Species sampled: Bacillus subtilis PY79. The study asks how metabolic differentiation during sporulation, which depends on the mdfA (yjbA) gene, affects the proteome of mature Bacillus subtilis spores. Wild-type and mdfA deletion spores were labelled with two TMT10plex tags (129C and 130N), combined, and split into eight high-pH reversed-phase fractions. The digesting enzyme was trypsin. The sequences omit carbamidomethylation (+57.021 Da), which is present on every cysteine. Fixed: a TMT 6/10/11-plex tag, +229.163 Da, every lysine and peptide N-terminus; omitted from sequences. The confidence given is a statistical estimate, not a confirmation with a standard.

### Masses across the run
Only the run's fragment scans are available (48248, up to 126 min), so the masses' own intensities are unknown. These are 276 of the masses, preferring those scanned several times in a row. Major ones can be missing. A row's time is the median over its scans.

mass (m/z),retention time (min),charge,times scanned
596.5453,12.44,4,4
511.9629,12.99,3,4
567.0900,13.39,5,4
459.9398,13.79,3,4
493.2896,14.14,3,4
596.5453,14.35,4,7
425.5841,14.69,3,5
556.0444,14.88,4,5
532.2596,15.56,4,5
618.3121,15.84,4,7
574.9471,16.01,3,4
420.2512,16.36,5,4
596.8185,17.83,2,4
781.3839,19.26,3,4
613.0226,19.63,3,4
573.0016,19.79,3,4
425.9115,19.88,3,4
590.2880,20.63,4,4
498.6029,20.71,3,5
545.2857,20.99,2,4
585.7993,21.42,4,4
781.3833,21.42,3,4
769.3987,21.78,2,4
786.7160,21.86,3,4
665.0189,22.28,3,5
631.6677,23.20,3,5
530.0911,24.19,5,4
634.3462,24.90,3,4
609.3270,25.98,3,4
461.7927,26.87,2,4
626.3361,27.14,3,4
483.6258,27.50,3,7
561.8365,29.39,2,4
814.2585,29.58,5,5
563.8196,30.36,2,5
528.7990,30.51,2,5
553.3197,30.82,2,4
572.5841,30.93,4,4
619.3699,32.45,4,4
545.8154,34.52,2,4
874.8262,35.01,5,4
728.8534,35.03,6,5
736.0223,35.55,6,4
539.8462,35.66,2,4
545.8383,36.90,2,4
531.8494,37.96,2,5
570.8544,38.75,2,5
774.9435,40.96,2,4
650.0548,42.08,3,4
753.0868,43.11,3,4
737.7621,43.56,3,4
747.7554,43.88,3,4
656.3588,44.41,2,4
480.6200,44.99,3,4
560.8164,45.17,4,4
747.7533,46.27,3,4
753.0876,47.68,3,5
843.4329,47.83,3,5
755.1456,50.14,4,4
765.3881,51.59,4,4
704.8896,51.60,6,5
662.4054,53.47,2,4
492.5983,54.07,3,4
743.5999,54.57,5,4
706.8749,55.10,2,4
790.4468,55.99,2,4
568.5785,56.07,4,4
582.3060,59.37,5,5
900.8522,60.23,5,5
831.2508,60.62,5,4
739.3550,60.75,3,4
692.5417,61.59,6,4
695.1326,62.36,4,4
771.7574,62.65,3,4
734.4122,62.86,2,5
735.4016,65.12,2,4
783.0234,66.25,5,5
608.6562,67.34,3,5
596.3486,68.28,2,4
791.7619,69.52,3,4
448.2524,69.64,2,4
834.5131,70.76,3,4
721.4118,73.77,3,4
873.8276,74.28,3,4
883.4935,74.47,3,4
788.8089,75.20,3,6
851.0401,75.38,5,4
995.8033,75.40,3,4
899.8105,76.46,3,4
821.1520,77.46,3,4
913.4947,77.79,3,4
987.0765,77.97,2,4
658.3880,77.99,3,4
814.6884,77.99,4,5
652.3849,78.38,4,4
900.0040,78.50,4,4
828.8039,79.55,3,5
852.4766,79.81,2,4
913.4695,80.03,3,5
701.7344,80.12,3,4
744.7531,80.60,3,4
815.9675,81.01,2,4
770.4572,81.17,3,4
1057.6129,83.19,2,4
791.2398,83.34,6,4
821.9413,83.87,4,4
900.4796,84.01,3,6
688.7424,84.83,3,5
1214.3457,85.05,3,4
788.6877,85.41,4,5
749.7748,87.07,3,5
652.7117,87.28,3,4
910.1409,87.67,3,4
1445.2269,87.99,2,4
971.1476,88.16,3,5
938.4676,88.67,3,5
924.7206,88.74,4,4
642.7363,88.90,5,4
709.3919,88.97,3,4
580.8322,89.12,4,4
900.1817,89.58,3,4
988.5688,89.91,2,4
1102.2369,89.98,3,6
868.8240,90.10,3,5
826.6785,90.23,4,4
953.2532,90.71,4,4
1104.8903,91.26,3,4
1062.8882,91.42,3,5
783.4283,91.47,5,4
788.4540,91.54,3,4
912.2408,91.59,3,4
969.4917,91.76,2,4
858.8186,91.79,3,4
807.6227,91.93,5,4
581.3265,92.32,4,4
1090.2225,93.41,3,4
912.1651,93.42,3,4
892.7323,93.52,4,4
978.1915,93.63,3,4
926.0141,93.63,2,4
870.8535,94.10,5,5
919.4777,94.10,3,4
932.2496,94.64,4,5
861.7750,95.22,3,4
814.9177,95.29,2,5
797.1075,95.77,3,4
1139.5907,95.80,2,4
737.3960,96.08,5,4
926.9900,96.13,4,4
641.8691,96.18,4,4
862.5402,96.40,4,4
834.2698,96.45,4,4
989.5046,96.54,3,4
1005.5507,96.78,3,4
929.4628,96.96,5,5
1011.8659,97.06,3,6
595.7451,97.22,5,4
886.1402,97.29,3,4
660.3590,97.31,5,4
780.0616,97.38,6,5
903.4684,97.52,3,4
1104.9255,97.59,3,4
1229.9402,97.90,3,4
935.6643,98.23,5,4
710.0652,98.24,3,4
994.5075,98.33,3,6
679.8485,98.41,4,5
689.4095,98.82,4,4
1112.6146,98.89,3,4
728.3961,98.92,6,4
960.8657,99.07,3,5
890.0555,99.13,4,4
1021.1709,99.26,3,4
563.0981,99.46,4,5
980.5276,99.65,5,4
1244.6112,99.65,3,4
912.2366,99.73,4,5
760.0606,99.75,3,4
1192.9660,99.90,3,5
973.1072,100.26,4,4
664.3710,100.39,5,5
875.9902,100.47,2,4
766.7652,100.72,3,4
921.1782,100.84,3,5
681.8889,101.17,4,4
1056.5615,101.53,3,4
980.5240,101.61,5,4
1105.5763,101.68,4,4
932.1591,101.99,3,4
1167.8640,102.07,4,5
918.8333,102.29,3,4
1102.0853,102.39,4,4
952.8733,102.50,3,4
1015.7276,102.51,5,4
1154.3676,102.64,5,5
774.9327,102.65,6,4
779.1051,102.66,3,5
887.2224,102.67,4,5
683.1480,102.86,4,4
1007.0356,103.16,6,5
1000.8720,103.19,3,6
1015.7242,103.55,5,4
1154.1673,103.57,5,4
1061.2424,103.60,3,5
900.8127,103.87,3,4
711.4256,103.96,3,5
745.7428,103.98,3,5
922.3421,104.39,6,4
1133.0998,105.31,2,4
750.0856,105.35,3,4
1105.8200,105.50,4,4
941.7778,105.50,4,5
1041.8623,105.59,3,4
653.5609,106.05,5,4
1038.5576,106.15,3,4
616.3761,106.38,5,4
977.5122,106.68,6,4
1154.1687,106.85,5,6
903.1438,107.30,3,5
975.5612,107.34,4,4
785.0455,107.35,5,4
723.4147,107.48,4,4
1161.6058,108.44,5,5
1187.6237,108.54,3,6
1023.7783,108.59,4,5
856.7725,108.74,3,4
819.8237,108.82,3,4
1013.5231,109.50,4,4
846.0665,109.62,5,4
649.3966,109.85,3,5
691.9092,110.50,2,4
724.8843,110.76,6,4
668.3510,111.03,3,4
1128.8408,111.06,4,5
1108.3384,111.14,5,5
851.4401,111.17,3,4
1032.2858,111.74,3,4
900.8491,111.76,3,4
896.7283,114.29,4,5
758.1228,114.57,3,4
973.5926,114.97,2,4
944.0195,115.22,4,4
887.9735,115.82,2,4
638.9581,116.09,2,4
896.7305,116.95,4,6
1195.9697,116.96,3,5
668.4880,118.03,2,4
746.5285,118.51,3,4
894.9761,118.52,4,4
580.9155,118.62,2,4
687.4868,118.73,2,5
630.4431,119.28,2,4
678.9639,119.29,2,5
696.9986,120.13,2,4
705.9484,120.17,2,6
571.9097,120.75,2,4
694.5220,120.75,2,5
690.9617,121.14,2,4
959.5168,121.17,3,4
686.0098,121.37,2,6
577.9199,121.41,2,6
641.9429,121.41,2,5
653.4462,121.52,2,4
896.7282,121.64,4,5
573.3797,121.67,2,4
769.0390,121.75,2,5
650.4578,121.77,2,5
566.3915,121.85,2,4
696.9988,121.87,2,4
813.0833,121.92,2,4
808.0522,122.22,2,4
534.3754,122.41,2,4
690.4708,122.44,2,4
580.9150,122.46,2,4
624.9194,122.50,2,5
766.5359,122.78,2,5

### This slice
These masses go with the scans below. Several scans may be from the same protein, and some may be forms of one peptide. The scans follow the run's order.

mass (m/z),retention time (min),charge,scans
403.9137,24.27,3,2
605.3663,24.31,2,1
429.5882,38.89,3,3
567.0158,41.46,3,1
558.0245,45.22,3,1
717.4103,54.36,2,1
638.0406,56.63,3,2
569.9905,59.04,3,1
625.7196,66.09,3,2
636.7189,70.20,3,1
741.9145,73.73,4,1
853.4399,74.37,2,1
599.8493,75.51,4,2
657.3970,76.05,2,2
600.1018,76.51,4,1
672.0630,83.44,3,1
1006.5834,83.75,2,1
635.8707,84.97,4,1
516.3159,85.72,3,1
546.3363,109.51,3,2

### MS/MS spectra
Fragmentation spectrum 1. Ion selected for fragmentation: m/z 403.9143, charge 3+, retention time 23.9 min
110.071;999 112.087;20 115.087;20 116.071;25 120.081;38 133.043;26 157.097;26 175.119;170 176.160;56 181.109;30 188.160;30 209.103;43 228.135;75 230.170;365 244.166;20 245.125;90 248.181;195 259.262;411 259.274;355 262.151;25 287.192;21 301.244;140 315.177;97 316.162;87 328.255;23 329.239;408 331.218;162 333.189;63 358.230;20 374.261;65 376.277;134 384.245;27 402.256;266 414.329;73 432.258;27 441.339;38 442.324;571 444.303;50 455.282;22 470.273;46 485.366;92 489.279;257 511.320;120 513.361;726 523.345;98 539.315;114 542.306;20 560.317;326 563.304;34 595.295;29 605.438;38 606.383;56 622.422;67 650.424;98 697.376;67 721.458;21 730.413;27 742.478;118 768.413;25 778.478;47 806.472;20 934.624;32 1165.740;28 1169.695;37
ID: VIAHAGVASR (99%)
Protein: Ribosomal large subunit pseudouridine synthase B (rluB, P35159)
Assignments: [(110.071, "Imm-H"), (112.087, "Imm-R-NH3"), (157.097, "int GV"), (175.119, "y1"), (181.109, "int AH-CO"), (209.103, "int AH"), (228.135, "int AGV"), (230.170, "tag ion"), (245.125, "y2-NH3"), (262.151, "y2"), (301.244, "a1"), (315.177, "y3-H2O"), (316.162, "y3-NH3"), (329.239, "b1"), (333.189, "y3"), (414.329, "a2"), (432.258, "y4"), (442.324, "b2"), (485.366, "a3"), (489.279, "y5"), (513.361, "b3"), (542.306, "y6-H2O"), (560.317, "y6"), (622.422, "a4"), (650.424, "b4"), (697.376, "y7"), (721.458, "b5"), (768.413, "y8"), (778.478, "b6")]

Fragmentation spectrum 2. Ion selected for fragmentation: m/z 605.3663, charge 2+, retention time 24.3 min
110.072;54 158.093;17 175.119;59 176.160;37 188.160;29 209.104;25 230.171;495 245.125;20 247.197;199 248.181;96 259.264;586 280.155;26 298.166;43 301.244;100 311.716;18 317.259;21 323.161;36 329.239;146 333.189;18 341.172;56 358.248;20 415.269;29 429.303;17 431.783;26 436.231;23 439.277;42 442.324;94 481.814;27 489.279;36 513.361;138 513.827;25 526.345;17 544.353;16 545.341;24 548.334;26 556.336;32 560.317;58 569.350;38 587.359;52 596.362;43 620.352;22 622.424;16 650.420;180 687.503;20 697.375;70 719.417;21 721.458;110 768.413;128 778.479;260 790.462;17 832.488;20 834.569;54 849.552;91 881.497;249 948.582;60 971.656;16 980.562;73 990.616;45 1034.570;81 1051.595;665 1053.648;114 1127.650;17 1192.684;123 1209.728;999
The same neutral mass as scan 1, in a different charge state and at about the same time. Recurring here: that scan's b5, b6, y1, y3, y5, y6, y7 and y8.
ID: VIAHAGVASR (99%)
Protein: Ribosomal large subunit pseudouridine synthase B (rluB, P35159)
Assignments: [(110.072, "Imm-H"), (158.093, "y1-NH3"), (175.119, "y1"), (230.171, "tag ion"), (245.125, "y2-NH3"), (301.244, "a1"), (329.239, "b1"), (333.189, "y3"), (439.277, "b7++"), (442.324, "b2"), (489.279, "y5"), (513.361, "b3"), (560.317, "y6"), (596.362, "prec-H2O++"), (622.424, "a4"), (650.420, "b4"), (697.375, "y7"), (721.458, "b5"), (768.413, "y8"), (778.479, "b6"), (881.497, "y9"), (948.582, "b8"), (1209.728, "prec")]

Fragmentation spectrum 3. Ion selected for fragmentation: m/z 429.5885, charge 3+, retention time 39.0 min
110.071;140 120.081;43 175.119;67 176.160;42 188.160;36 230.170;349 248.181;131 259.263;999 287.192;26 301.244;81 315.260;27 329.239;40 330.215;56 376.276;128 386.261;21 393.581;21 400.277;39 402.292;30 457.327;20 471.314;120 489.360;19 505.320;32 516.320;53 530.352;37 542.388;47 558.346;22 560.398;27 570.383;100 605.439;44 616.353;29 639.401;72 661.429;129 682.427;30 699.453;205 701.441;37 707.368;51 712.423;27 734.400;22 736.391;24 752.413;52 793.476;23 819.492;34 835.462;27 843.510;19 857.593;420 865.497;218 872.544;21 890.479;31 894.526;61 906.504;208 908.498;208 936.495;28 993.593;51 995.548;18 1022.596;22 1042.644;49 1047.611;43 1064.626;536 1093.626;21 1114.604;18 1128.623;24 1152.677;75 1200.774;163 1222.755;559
ID: no reliable match

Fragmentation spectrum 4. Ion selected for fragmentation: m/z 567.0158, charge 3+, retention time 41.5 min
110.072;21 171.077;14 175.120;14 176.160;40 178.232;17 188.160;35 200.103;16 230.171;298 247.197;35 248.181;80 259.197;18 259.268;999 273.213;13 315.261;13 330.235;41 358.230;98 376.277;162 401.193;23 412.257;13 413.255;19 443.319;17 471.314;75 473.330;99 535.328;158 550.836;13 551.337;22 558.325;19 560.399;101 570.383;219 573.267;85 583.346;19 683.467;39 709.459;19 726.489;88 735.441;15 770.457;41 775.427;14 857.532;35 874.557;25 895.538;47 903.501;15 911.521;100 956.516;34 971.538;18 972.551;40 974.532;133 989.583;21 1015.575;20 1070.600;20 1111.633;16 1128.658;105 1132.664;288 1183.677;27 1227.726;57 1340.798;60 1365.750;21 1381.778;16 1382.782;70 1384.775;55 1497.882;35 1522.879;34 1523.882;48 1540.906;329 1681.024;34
ID: QIVISSDRPPK picked at isotope +1 (99%)
Protein: Chromosomal replication initiator protein DnaA (dnaA, P05648)
Assignments: [(230.171, "tag ion"), (330.235, "a1"), (358.230, "b1"), (376.277, "y1"), (412.257, "y5-H2O++"), (443.319, "a2"), (471.314, "b2"), (473.330, "y2"), (570.383, "b3"), (683.467, "b4"), (709.459, "y4-NH3"), (726.489, "y4"), (857.532, "b6"), (911.521, "y6-NH3"), (972.551, "b7"), (1015.575, "y7"), (1111.633, "b8-NH3"), (1128.658, "b8"), (1227.726, "y9")]

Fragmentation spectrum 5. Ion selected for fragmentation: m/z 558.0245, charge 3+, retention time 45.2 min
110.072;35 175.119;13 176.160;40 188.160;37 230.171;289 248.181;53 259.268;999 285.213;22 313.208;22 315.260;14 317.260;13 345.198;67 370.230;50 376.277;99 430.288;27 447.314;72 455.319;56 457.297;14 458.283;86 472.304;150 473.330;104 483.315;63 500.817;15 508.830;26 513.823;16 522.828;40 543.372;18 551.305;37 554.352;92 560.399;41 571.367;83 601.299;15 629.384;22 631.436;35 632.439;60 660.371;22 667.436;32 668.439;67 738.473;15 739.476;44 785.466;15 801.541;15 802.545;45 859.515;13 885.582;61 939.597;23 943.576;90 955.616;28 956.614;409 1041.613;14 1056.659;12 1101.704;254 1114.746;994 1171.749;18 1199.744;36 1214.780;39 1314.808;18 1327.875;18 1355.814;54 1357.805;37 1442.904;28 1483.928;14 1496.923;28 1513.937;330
ID: DIIPSSKPK (90%)
Protein: Chromosomal replication initiator protein DnaA (dnaA, P05648)
Assignments: [(230.171, "tag ion"), (345.198, "b1"), (376.277, "y1"), (430.288, "a2"), (455.319, "y2-H2O"), (458.283, "b2"), (473.330, "y2"), (543.372, "a3"), (571.367, "b3"), (1101.704, "y6"), (1171.749, "a7"), (1199.744, "b7"), (1214.780, "y7"), (1327.875, "y8")]

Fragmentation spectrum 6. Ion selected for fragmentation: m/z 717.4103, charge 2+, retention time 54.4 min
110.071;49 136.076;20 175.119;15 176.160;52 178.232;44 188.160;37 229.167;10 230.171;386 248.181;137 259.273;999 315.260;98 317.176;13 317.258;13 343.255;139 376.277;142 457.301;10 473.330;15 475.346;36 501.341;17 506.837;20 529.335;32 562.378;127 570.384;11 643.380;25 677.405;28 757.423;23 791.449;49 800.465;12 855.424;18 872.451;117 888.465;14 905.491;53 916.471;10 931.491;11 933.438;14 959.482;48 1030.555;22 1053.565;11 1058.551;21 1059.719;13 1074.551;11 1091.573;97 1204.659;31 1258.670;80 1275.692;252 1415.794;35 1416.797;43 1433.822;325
ID: LWNNDSVK (99%)
Protein: Methylthioribose kinase (mtnK, O31663)
Assignments: [(230.171, "tag ion"), (315.260, "a1"), (343.255, "b1"), (376.277, "y1"), (475.346, "y2"), (501.341, "a2"), (529.335, "b2"), (562.378, "y3"), (643.380, "b3"), (677.405, "y4"), (757.423, "b4"), (791.449, "y5"), (855.424, "b5-NH3"), (872.451, "b5"), (888.465, "y6-NH3"), (905.491, "y6"), (931.491, "a6"), (959.482, "b6"), (1030.555, "a7"), (1058.551, "b7"), (1074.551, "y7-NH3"), (1091.573, "y7"), (1433.822, "prec")]

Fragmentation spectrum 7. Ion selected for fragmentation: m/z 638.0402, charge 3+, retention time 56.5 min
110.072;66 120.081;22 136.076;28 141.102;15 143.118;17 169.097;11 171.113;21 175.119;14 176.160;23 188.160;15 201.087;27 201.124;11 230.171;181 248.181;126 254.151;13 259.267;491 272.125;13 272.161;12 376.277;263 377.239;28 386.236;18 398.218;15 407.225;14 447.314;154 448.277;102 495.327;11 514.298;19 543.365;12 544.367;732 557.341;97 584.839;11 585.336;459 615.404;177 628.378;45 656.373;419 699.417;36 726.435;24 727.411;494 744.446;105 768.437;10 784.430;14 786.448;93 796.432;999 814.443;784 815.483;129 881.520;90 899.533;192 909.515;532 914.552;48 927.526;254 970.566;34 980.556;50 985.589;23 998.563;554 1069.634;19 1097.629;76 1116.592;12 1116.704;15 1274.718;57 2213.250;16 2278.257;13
ID: FAHAASLAVAEAPAK (99%)
Protein: Chromosomal replication initiator protein DnaA (dnaA, P05648)
Assignments: [(110.072, "Imm-H"), (120.081, "Imm-F"), (141.102, "int AP-CO"), (143.118, "int AV-CO"), (169.097, "int AP"), (171.113, "int AV"), (201.087, "int AE"), (201.124, "int SL"), (230.171, "tag ion"), (254.151, "int ASL-H2O"), (272.125, "int AEA"), (272.161, "int ASL"), (376.277, "y1"), (377.239, "b1"), (447.314, "y2"), (448.277, "b2"), (544.367, "y3"), (557.341, "a3"), (584.839, "b10++"), (585.336, "b3"), (615.404, "y4"), (628.378, "a4"), (656.373, "b4"), (699.417, "a5"), (726.435, "y5-H2O"), (727.411, "b5"), (744.446, "y5"), (768.437, "y14++"), (786.448, "a6"), (796.432, "b6-H2O"), (814.443, "b6"), (815.483, "y6"), (899.533, "a7"), (909.515, "b7-H2O"), (914.552, "y7"), (927.526, "b7"), (970.566, "a8"), (980.556, "b8-H2O"), (985.589, "y8"), (998.563, "b8"), (1069.634, "a9"), (1097.629, "b9")]

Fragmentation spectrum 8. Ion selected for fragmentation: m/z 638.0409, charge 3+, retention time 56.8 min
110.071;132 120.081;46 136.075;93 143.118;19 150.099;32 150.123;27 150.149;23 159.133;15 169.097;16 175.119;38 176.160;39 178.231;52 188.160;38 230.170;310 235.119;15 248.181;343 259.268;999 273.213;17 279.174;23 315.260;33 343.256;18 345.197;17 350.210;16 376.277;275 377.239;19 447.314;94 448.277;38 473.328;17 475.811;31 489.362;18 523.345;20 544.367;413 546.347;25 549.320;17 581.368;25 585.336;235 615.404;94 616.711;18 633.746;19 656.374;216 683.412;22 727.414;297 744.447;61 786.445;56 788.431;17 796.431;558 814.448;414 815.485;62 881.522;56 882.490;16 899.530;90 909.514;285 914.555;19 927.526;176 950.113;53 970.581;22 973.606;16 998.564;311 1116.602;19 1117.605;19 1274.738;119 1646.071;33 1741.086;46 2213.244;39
Same precursor as scan 7 and at about the same time. Recurring here: that scan's b8, y1, y2, y3, y4, y5, y6 and y7.
ID: FAHAASLAVAEAPAK (99%)
Protein: Chromosomal replication initiator protein DnaA (dnaA, P05648)
Assignments: [(110.071, "Imm-H"), (120.081, "Imm-F"), (169.097, "int AP"), (230.170, "tag ion"), (376.277, "y1"), (377.239, "b1"), (447.314, "y2"), (448.277, "b2"), (544.367, "y3"), (549.320, "b9++"), (585.336, "b3"), (615.404, "y4"), (656.374, "b4"), (727.414, "b5"), (744.447, "y5"), (786.445, "a6"), (796.431, "b6-H2O"), (814.448, "b6"), (815.485, "y6"), (899.530, "a7"), (909.514, "b7-H2O"), (914.555, "y7"), (927.526, "b7"), (998.564, "b8")]

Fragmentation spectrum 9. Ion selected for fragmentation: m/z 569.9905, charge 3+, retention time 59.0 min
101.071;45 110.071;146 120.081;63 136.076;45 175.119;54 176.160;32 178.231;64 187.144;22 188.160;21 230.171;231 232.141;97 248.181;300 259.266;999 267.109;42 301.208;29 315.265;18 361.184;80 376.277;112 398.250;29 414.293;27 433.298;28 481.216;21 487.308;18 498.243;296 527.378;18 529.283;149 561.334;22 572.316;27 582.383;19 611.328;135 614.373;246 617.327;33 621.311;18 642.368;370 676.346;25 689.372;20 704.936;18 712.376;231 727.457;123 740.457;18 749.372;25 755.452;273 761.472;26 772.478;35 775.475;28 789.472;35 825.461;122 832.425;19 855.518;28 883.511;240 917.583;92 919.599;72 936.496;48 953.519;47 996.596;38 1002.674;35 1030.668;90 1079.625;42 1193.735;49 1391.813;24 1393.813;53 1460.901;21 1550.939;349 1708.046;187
ID: Q(-nh3)TSIIQLTIHEGR (70%)
Protein: Ribosomal large subunit pseudouridine synthase B (rluB, P35159), if the peptide is right
Assignments: [(101.071, "Imm-Q"), (110.071, "Imm-H"), (175.119, "y1"), (230.171, "tag ion"), (232.141, "y2"), (361.184, "y3"), (481.216, "y4-NH3"), (498.243, "y4"), (529.283, "b3"), (611.328, "y5"), (614.373, "a4"), (642.368, "b4"), (712.376, "y6"), (727.457, "a5"), (755.452, "b5"), (825.461, "y7"), (855.518, "a6"), (883.511, "b6"), (936.496, "y8-NH3"), (953.519, "y8"), (996.596, "b7"), (1079.625, "b8-H2O")]

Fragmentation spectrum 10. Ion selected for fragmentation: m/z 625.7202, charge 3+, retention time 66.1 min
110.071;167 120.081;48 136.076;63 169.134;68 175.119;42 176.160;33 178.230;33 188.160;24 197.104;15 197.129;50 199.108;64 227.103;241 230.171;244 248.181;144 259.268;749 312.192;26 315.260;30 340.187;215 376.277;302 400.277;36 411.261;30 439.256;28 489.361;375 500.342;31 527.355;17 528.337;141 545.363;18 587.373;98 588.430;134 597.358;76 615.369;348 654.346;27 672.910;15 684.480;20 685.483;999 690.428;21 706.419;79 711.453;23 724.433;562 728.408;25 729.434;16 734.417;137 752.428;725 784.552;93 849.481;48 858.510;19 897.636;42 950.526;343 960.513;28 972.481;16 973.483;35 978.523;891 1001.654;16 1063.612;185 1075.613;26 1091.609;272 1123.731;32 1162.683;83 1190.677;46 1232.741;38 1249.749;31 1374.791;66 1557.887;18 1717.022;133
ID: LGQSHPELVPVLK (99%)
Protein: Teichoic acid translocation permease protein TagG (tagG, P42953)
Assignments: [(110.071, "Imm-H"), (169.134, "int VP-CO"), (197.129, "int VP"), (199.108, "int PE-CO"), (227.103, "int PE"), (230.171, "tag ion"), (315.260, "a1"), (340.187, "int PEL"), (376.277, "y1"), (400.277, "b2"), (439.256, "int PELV"), (489.361, "y2"), (500.342, "a3"), (528.337, "b3"), (587.373, "a4"), (588.430, "y3"), (597.358, "b4-H2O"), (615.369, "b4"), (685.483, "y4"), (724.433, "a5"), (729.434, "y11-H2O++"), (734.417, "b5-H2O"), (752.428, "b5"), (784.552, "y5"), (849.481, "b6"), (897.636, "y6"), (950.526, "a7"), (960.513, "b7-H2O"), (978.523, "b7"), (1063.612, "a8"), (1091.609, "b8"), (1123.731, "y8"), (1162.683, "a9"), (1190.677, "b9")]

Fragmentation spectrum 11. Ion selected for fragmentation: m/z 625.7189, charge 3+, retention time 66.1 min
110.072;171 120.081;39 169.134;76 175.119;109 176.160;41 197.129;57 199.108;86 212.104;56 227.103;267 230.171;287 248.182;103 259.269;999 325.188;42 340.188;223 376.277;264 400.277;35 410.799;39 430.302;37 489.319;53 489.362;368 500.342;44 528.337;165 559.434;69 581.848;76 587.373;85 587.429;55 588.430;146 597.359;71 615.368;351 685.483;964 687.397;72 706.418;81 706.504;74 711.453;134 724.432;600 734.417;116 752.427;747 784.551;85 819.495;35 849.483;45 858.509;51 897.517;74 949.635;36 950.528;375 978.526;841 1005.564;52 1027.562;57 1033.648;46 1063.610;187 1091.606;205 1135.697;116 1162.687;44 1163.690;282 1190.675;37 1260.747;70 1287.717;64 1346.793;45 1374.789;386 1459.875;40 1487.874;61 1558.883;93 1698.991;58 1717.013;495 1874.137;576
Same precursor as scan 10 and at about the same time. Recurring here: that scan's b7, b8, b9, y1, y2, y3, y4 and y5.
ID: LGQSHPELVPVLK (99%)
Protein: Teichoic acid translocation permease protein TagG (tagG, P42953)
Assignments: [(110.072, "Imm-H"), (169.134, "int VP-CO"), (197.129, "int VP"), (199.108, "int PE-CO"), (227.103, "int PE"), (230.171, "tag ion"), (340.188, "int PEL"), (376.277, "y1"), (400.277, "b2"), (489.362, "y2"), (500.342, "a3"), (528.337, "b3"), (587.373, "a4"), (588.430, "y3"), (597.359, "b4-H2O"), (615.368, "b4"), (685.483, "y4"), (724.432, "a5"), (734.417, "b5-H2O"), (752.427, "b5"), (784.551, "y5"), (849.483, "b6"), (950.528, "a7"), (978.526, "b7"), (1063.610, "a8"), (1091.606, "b8"), (1190.675, "b9")]
Probably mixed in: KFLEGEPNIVIR/3 at m/z 625.05, with y1 175.119, y6 711.453, y8 897.517, b5 1033.648, b6 1162.687

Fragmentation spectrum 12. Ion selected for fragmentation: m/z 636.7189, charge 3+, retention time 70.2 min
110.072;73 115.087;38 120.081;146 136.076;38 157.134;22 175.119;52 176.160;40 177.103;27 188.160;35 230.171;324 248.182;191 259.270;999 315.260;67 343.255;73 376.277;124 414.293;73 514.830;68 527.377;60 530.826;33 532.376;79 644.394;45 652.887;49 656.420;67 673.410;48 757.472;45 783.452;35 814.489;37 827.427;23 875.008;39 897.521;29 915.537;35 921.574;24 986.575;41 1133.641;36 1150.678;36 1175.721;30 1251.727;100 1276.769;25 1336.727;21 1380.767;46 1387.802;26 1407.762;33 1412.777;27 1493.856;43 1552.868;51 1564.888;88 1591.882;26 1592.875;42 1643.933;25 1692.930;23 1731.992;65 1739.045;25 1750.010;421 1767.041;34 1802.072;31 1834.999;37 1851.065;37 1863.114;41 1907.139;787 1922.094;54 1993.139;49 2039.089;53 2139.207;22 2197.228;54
ID: LALETGTAFIEKR picked at isotope +1 (99%)
Protein: Methylthioribose kinase (mtnK, O31663)
Assignments: [(120.081, "Imm-F"), (175.119, "y1"), (230.171, "tag ion"), (315.260, "a1"), (343.255, "b1"), (414.293, "b2"), (527.377, "b3"), (532.376, "y2"), (644.394, "y3-NH3"), (656.420, "b4"), (757.472, "b5"), (814.489, "b6"), (897.521, "b7-H2O"), (915.537, "b7"), (921.574, "y5"), (986.575, "b8"), (1133.641, "b9"), (1150.678, "y8"), (1251.727, "y9"), (1380.767, "y10"), (1493.856, "y11"), (1564.888, "y12"), (1907.139, "prec")]

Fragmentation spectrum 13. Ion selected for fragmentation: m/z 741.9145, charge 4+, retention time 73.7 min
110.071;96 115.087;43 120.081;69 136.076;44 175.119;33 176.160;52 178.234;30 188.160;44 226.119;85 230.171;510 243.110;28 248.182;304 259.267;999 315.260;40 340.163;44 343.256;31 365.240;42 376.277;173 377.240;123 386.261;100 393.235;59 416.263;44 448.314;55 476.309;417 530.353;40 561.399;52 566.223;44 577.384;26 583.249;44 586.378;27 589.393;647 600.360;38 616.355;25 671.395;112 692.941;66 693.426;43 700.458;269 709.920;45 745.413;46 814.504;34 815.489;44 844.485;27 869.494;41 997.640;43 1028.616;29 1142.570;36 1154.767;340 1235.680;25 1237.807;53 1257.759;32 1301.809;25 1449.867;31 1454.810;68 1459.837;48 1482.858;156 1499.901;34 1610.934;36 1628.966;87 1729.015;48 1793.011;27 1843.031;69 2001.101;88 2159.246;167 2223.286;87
ID: FVIPQNQDVEDFM(ox)PKPQVK picked at isotope +2 (85%)
Protein: Chromosomal replication initiator protein DnaA (dnaA, P05648)
Assignments: [(120.081, "Imm-F"), (230.171, "tag ion"), (340.163, "int PQN"), (376.277, "y1"), (377.240, "b1"), (448.314, "a2"), (476.309, "b2"), (561.399, "a3"), (583.249, "int PQNQD"), (586.378, "y3-NH3"), (589.393, "b3"), (700.458, "y4"), (814.504, "b5"), (1154.767, "y6"), (1237.807, "y7-CH4SO"), (1301.809, "y7"), (1499.901, "y9-CH4SO"), (1843.031, "y12-CH4SO")]

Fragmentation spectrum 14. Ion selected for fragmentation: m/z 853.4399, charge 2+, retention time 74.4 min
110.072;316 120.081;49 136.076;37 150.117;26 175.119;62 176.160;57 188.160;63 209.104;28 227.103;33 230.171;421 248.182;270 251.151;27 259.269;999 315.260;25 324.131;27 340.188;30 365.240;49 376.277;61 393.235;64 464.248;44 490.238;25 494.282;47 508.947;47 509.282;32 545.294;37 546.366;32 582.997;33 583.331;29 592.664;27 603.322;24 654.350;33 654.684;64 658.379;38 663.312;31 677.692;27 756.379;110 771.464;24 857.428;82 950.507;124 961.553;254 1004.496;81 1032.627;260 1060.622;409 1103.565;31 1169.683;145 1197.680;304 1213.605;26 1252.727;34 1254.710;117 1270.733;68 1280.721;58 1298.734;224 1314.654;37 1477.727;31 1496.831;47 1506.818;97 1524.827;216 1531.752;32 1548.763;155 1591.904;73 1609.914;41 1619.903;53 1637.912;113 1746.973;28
ID: YTFDTFVIGSGNR (90%)
Protein: Chromosomal replication initiator protein DnaA (dnaA, P05648)
Assignments: [(120.081, "Imm-F"), (136.076, "Imm-Y"), (175.119, "y1"), (230.171, "tag ion"), (365.240, "a1"), (393.235, "b1"), (490.238, "y5"), (494.282, "b2"), (603.322, "y6"), (756.379, "b4"), (857.428, "b5"), (950.507, "y9"), (1004.496, "b6"), (1103.565, "b7")]

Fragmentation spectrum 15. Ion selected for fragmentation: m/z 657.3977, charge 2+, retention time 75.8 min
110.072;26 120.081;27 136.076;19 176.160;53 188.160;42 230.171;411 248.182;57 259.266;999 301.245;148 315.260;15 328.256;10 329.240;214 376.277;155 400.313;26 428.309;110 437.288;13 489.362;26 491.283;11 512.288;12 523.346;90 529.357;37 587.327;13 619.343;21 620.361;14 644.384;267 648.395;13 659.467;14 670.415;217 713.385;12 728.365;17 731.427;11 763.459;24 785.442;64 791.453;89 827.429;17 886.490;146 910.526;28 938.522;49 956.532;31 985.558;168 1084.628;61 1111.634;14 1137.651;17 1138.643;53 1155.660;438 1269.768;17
ID: VVTDFFK (99%)
Protein: Ribosomal large subunit pseudouridine synthase B (rluB, P35159)
Assignments: [(120.081, "Imm-F"), (230.171, "tag ion"), (301.245, "a1"), (329.240, "b1"), (376.277, "y1"), (400.313, "a2"), (428.309, "b2"), (523.346, "y2"), (529.357, "b3"), (644.384, "b4"), (648.395, "prec-H2O++"), (670.415, "y3"), (763.459, "a5"), (785.442, "y4"), (791.453, "b5"), (886.490, "y5"), (910.526, "a6"), (938.522, "b6"), (985.558, "y6")]

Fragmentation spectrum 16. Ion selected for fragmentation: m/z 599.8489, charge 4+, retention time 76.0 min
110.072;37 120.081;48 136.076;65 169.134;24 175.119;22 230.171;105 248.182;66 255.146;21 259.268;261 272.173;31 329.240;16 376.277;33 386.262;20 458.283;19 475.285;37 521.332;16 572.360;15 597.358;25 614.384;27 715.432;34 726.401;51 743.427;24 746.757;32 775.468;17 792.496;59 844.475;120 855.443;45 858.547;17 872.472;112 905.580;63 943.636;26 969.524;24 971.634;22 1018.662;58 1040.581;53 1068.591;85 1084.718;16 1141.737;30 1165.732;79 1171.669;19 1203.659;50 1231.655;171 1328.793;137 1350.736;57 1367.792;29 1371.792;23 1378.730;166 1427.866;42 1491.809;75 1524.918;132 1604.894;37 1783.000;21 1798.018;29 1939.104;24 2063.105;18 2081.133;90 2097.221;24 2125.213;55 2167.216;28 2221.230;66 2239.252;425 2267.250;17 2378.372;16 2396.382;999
ID: VEREEPVYFLLYKPR (99%)
Protein: Ribosomal large subunit pseudouridine synthase B (rluB, P35159)
Assignments: [(120.081, "Imm-F"), (136.076, "Imm-Y"), (175.119, "y1"), (230.171, "tag ion"), (255.146, "y2-NH3"), (272.173, "y2"), (329.240, "b1"), (458.283, "b2"), (597.358, "b3-NH3"), (614.384, "b3"), (715.432, "a4"), (726.401, "b4-NH3"), (743.427, "b4"), (775.468, "y4-NH3"), (792.496, "y4"), (844.475, "a5"), (855.443, "b5-NH3"), (872.472, "b5"), (905.580, "y5"), (969.524, "b6"), (1018.662, "y6"), (1068.591, "b7"), (1165.732, "y7"), (1203.659, "a8"), (1231.655, "b8"), (1328.793, "y8"), (1350.736, "a9"), (1378.730, "b9"), (1427.866, "y9"), (1491.809, "b10"), (1524.918, "y10"), (1604.894, "b11"), (1783.000, "y12"), (1939.104, "y13"), (2097.221, "a13"), (2125.213, "b13"), (2396.382, "prec")]

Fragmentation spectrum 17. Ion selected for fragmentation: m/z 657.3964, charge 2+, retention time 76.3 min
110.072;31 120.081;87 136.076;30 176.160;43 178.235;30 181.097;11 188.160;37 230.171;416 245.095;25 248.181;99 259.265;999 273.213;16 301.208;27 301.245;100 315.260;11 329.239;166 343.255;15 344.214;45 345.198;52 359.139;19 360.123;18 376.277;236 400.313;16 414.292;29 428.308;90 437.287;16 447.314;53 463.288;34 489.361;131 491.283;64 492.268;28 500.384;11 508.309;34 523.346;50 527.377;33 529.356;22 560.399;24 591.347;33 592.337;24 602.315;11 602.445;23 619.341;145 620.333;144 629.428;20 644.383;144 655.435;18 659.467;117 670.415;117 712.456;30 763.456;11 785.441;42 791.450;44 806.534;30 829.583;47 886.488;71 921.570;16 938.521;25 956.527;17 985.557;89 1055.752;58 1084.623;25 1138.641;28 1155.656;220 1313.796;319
Same precursor as scan 15. The peaks in common include that scan's b5, b6, y1, y2, y3, y4, y5 and y6.
ID: VVTDFFK (99%)
Protein: Ribosomal large subunit pseudouridine synthase B (rluB, P35159)
Assignments: [(120.081, "Imm-F"), (230.171, "tag ion"), (301.245, "a1"), (329.239, "b1"), (376.277, "y1"), (400.313, "a2"), (428.308, "b2"), (523.346, "y2"), (529.356, "b3"), (644.383, "b4"), (670.415, "y3"), (763.456, "a5"), (785.441, "y4"), (791.450, "b5"), (886.488, "y5"), (938.521, "b6"), (985.557, "y6"), (1313.796, "prec")]

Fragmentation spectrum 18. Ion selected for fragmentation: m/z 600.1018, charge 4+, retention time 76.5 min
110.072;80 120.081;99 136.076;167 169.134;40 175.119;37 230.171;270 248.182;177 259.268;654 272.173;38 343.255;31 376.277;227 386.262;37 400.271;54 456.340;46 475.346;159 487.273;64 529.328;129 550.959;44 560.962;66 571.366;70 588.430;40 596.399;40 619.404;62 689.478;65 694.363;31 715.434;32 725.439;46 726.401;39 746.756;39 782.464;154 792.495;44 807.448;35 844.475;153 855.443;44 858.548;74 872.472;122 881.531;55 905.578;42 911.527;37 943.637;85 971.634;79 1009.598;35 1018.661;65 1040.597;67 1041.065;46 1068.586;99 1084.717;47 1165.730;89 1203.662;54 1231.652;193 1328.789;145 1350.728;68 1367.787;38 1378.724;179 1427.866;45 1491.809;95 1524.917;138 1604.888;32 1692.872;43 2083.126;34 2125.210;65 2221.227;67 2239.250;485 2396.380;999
ID: VEREEPVYFLLYKPR picked at isotope +1 (99%)
Protein: Ribosomal large subunit pseudouridine synthase B (rluB, P35159)
Assignments: [(120.081, "Imm-F"), (136.076, "Imm-Y"), (175.119, "y1"), (230.171, "tag ion"), (272.173, "y2"), (726.401, "b4-NH3"), (792.495, "y4"), (844.475, "a5"), (855.443, "b5-NH3"), (872.472, "b5"), (905.578, "y5"), (1018.661, "y6"), (1040.597, "a7"), (1068.586, "b7"), (1165.730, "y7"), (1203.662, "a8"), (1231.652, "b8"), (1328.789, "y8"), (1350.728, "a9"), (1378.724, "b9"), (1427.866, "y9"), (1491.809, "b10"), (1524.917, "y10"), (1604.888, "b11"), (2125.210, "b13"), (2396.380, "prec")]

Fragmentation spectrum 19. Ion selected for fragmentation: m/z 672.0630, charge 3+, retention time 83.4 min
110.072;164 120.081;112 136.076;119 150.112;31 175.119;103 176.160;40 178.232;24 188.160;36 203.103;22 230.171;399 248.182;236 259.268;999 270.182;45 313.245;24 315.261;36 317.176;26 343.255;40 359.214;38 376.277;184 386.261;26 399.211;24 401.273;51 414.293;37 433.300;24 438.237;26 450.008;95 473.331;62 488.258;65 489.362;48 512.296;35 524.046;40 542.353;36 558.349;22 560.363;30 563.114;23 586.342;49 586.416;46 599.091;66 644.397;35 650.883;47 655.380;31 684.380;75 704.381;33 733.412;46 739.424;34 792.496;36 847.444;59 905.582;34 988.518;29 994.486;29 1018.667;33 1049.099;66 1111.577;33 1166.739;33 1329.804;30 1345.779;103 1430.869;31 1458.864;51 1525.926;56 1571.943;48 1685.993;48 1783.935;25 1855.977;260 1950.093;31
ID: EEPVYFLLYKPR picked at isotope +2 (90%)
Protein: Ribosomal large subunit pseudouridine synthase B (rluB, P35159)
Assignments: [(120.081, "Imm-F"), (136.076, "Imm-Y"), (175.119, "y1"), (230.171, "tag ion"), (359.214, "b1"), (488.258, "b2"), (684.380, "b4"), (792.496, "y4"), (847.444, "b5"), (905.582, "y5"), (1018.667, "y6")]

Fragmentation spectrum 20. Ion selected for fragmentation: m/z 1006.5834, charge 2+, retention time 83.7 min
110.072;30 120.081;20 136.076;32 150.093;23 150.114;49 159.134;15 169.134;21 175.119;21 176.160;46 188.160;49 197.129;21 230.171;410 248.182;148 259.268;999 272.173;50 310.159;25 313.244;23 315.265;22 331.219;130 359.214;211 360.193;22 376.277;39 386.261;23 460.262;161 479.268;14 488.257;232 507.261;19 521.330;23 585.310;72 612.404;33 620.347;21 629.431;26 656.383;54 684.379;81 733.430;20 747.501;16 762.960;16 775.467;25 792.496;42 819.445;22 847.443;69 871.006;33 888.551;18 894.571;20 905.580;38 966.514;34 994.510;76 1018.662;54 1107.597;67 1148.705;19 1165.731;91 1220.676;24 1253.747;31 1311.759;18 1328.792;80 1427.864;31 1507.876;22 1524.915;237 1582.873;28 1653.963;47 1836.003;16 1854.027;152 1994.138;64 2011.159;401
Against scan 16, this peptide measures about 384.21 Da lighter. Shared peaks include that scan's y2, y4, y5, y6, y7, y8, y9 and y10. Shifted by that mass: that scan's b4 to 359.214 (b1 here), b5 to 488.257 (b2 here), b6 to 585.310 (b3 here), b7 to 684.379 (b4 here), b8 to 847.443 (b5 here).
ID: EEPVYFLLYKPR (99%)
Protein: Ribosomal large subunit pseudouridine synthase B (rluB, P35159)
Assignments: [(120.081, "Imm-F"), (136.076, "Imm-Y"), (169.134, "int PV-CO"), (175.119, "y1"), (197.129, "int PV"), (230.171, "tag ion"), (272.173, "y2"), (331.219, "a1"), (359.214, "b1"), (360.193, "int PVY"), (460.262, "a2"), (488.257, "b2"), (507.261, "int PVYF"), (521.330, "int YK"), (585.310, "b3"), (612.404, "y3-NH3"), (620.347, "int PVYFL"), (629.431, "y3"), (656.383, "y8-NH3++"), (684.379, "b4"), (733.430, "int PVYFLL"), (747.501, "int LLYK"), (762.960, "y10++"), (775.467, "y4-NH3"), (792.496, "y4"), (819.445, "a5"), (847.443, "b5"), (871.006, "b10++"), (888.551, "y5-NH3"), (905.580, "y5"), (966.514, "a6"), (994.510, "b6"), (1018.662, "y6"), (1107.597, "b7"), (1148.705, "y7-NH3"), (1165.731, "y7"), (1220.676, "b8"), (1311.759, "y8-NH3"), (1328.792, "y8"), (1427.864, "y9"), (1524.915, "y10"), (1653.963, "y11")]

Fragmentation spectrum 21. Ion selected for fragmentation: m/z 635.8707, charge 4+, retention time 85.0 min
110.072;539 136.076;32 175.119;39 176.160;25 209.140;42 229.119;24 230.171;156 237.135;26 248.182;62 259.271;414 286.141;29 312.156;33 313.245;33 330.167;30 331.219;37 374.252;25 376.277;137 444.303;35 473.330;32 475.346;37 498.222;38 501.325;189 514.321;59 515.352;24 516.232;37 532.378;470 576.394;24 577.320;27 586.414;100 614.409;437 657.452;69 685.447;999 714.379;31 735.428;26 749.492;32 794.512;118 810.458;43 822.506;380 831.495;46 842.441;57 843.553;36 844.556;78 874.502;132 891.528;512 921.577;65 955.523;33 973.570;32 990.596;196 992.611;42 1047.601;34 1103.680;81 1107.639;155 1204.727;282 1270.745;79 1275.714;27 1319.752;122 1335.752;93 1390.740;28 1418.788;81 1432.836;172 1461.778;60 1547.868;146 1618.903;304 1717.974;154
ID: TIGLAHVADLDTIVPFDKR picked at isotope +1 (99%)
Protein: Methylthioribose kinase (mtnK, O31663)
Assignments: [(110.072, "Imm-H"), (175.119, "y1"), (209.140, "int HV-CO"), (229.119, "int DL"), (230.171, "tag ion"), (237.135, "int HV"), (286.141, "int VAD"), (312.156, "int LDT-H2O"), (330.167, "int LDT"), (331.219, "b1"), (444.303, "b2"), (473.330, "a3"), (501.325, "b3"), (515.352, "y2-NH3"), (532.378, "y2"), (586.414, "a4"), (614.409, "b4"), (657.452, "a5"), (685.447, "b5"), (794.512, "a6"), (822.506, "b6"), (874.502, "y5-NH3"), (891.528, "y5"), (921.577, "b7"), (973.570, "y6-NH3"), (990.596, "y6"), (992.611, "b8"), (1103.680, "y7"), (1107.639, "b9"), (1204.727, "y8"), (1319.752, "y9"), (1335.752, "b11"), (1418.788, "b12-H2O"), (1432.836, "y10"), (1547.868, "y11"), (1618.903, "y12"), (1717.974, "y13")]

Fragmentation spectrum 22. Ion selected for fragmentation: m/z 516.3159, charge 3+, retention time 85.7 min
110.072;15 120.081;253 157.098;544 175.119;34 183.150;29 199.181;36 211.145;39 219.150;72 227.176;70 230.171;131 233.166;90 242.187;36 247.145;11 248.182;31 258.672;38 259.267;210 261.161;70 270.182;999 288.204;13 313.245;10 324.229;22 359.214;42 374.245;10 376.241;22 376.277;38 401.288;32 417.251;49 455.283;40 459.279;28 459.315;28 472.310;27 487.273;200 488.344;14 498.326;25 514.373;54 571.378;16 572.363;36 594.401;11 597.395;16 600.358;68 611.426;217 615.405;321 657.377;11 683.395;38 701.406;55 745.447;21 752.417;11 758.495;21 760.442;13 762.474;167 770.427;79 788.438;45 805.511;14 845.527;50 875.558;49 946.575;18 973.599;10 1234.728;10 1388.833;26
ID: EQITSFPLILR picked at isotope +1 (99%)
Protein: Teichoic acid translocation permease protein TagG (tagG, P42953)
Assignments: [(120.081, "Imm-F"), (175.119, "y1"), (230.171, "tag ion"), (288.204, "y2"), (324.229, "int PLI"), (359.214, "b1"), (401.288, "y3"), (459.279, "a2"), (487.273, "b2"), (514.373, "y4"), (572.363, "a3"), (594.401, "y5-NH3"), (600.358, "b3"), (611.426, "y5"), (683.395, "b4-H2O"), (701.406, "b4"), (758.495, "y6"), (760.442, "a5"), (770.427, "b5-H2O"), (788.438, "b5"), (845.527, "y7"), (946.575, "y8")]

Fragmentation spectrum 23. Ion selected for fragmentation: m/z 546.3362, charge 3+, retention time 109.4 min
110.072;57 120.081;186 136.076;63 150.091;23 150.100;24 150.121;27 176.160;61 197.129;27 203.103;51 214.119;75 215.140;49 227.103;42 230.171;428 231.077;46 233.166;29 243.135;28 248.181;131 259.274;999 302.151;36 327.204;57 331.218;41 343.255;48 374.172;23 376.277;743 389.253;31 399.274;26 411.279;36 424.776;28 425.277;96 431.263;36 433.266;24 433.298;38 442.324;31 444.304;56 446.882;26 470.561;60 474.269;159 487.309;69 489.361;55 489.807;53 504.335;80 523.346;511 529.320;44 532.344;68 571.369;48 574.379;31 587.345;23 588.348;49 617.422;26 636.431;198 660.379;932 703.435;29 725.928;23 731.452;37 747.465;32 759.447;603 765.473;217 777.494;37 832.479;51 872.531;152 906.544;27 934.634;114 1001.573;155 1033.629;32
ID: TITDVIELFK (99%)
Protein: Methylthioribose kinase (mtnK, O31663)
Assignments: [(120.081, "Imm-F"), (197.129, "int IT-H2O"), (215.140, "int IT"), (230.171, "tag ion"), (243.135, "int IE"), (331.218, "b1"), (376.277, "y1"), (444.304, "b2"), (523.346, "y2"), (588.348, "y8-H2O++"), (636.431, "y3"), (660.379, "b4"), (731.452, "a5"), (747.465, "y4-H2O"), (759.447, "b5"), (765.473, "y4"), (872.531, "b6"), (1001.573, "b7")]

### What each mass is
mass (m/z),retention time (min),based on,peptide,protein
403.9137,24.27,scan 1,VIAHAGVASR,rluB
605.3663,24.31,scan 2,VIAHAGVASR,rluB
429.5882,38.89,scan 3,no label,-
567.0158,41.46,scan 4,QIVISSDRPPK picked at isotope +1,dnaA
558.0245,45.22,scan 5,DIIPSSKPK,dnaA
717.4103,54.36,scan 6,LWNNDSVK,mtnK
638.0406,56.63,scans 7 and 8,FAHAASLAVAEAPAK,dnaA
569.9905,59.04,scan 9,Q(-nh3)TSIIQLTIHEGR (uncertain),"rluB, if the peptide is right"
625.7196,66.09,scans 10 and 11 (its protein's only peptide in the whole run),LGQSHPELVPVLK,tagG (rests on one peptide)
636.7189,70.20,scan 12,LALETGTAFIEKR picked at isotope +1,mtnK
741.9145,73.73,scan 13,FVIPQNQDVEDFM(ox)PKPQVK picked at isotope +2,dnaA
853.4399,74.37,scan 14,YTFDTFVIGSGNR,dnaA
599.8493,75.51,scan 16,VEREEPVYFLLYKPR,rluB
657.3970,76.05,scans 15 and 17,VVTDFFK,rluB
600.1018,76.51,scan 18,VEREEPVYFLLYKPR picked at isotope +1,rluB
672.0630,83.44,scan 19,EEPVYFLLYKPR picked at isotope +2,rluB
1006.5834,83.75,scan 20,EEPVYFLLYKPR,rluB
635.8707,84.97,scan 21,TIGLAHVADLDTIVPFDKR picked at isotope +1,mtnK
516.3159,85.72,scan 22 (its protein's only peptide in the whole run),EQITSFPLILR picked at isotope +1,tagG (rests on one peptide)
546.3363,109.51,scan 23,TITDVIELFK,mtnK

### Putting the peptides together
- Scans 1, 2, 15, 16, 17, 18, 19 and 20: 4 peptides of Ribosomal large subunit pseudouridine synthase B (rluB, P35159). These scans cover residues 7-16, 55-69 and 83-89 of its 244 residues. Scan 9 may belong here too.
- Scans 4, 5, 7, 8, 13 and 14: 5 peptides of Chromosomal replication initiator protein DnaA (dnaA, P05648). These scans cover residues 78-96, 115-142, 242-252 and 344-352 of its 446 residues.
- Scans 6, 12, 21 and 23: 4 peptides of Methylthioribose kinase (mtnK, O31663). These scans cover residues 205-212, 342-360, 366-378 and 383-392 of its 397 residues.
- Scans 10, 11 and 22: 2 peptides of Teichoic acid translocation permease protein TagG (tagG, P42953). These scans cover residues 10-20 and 206-218 of its 275 residues.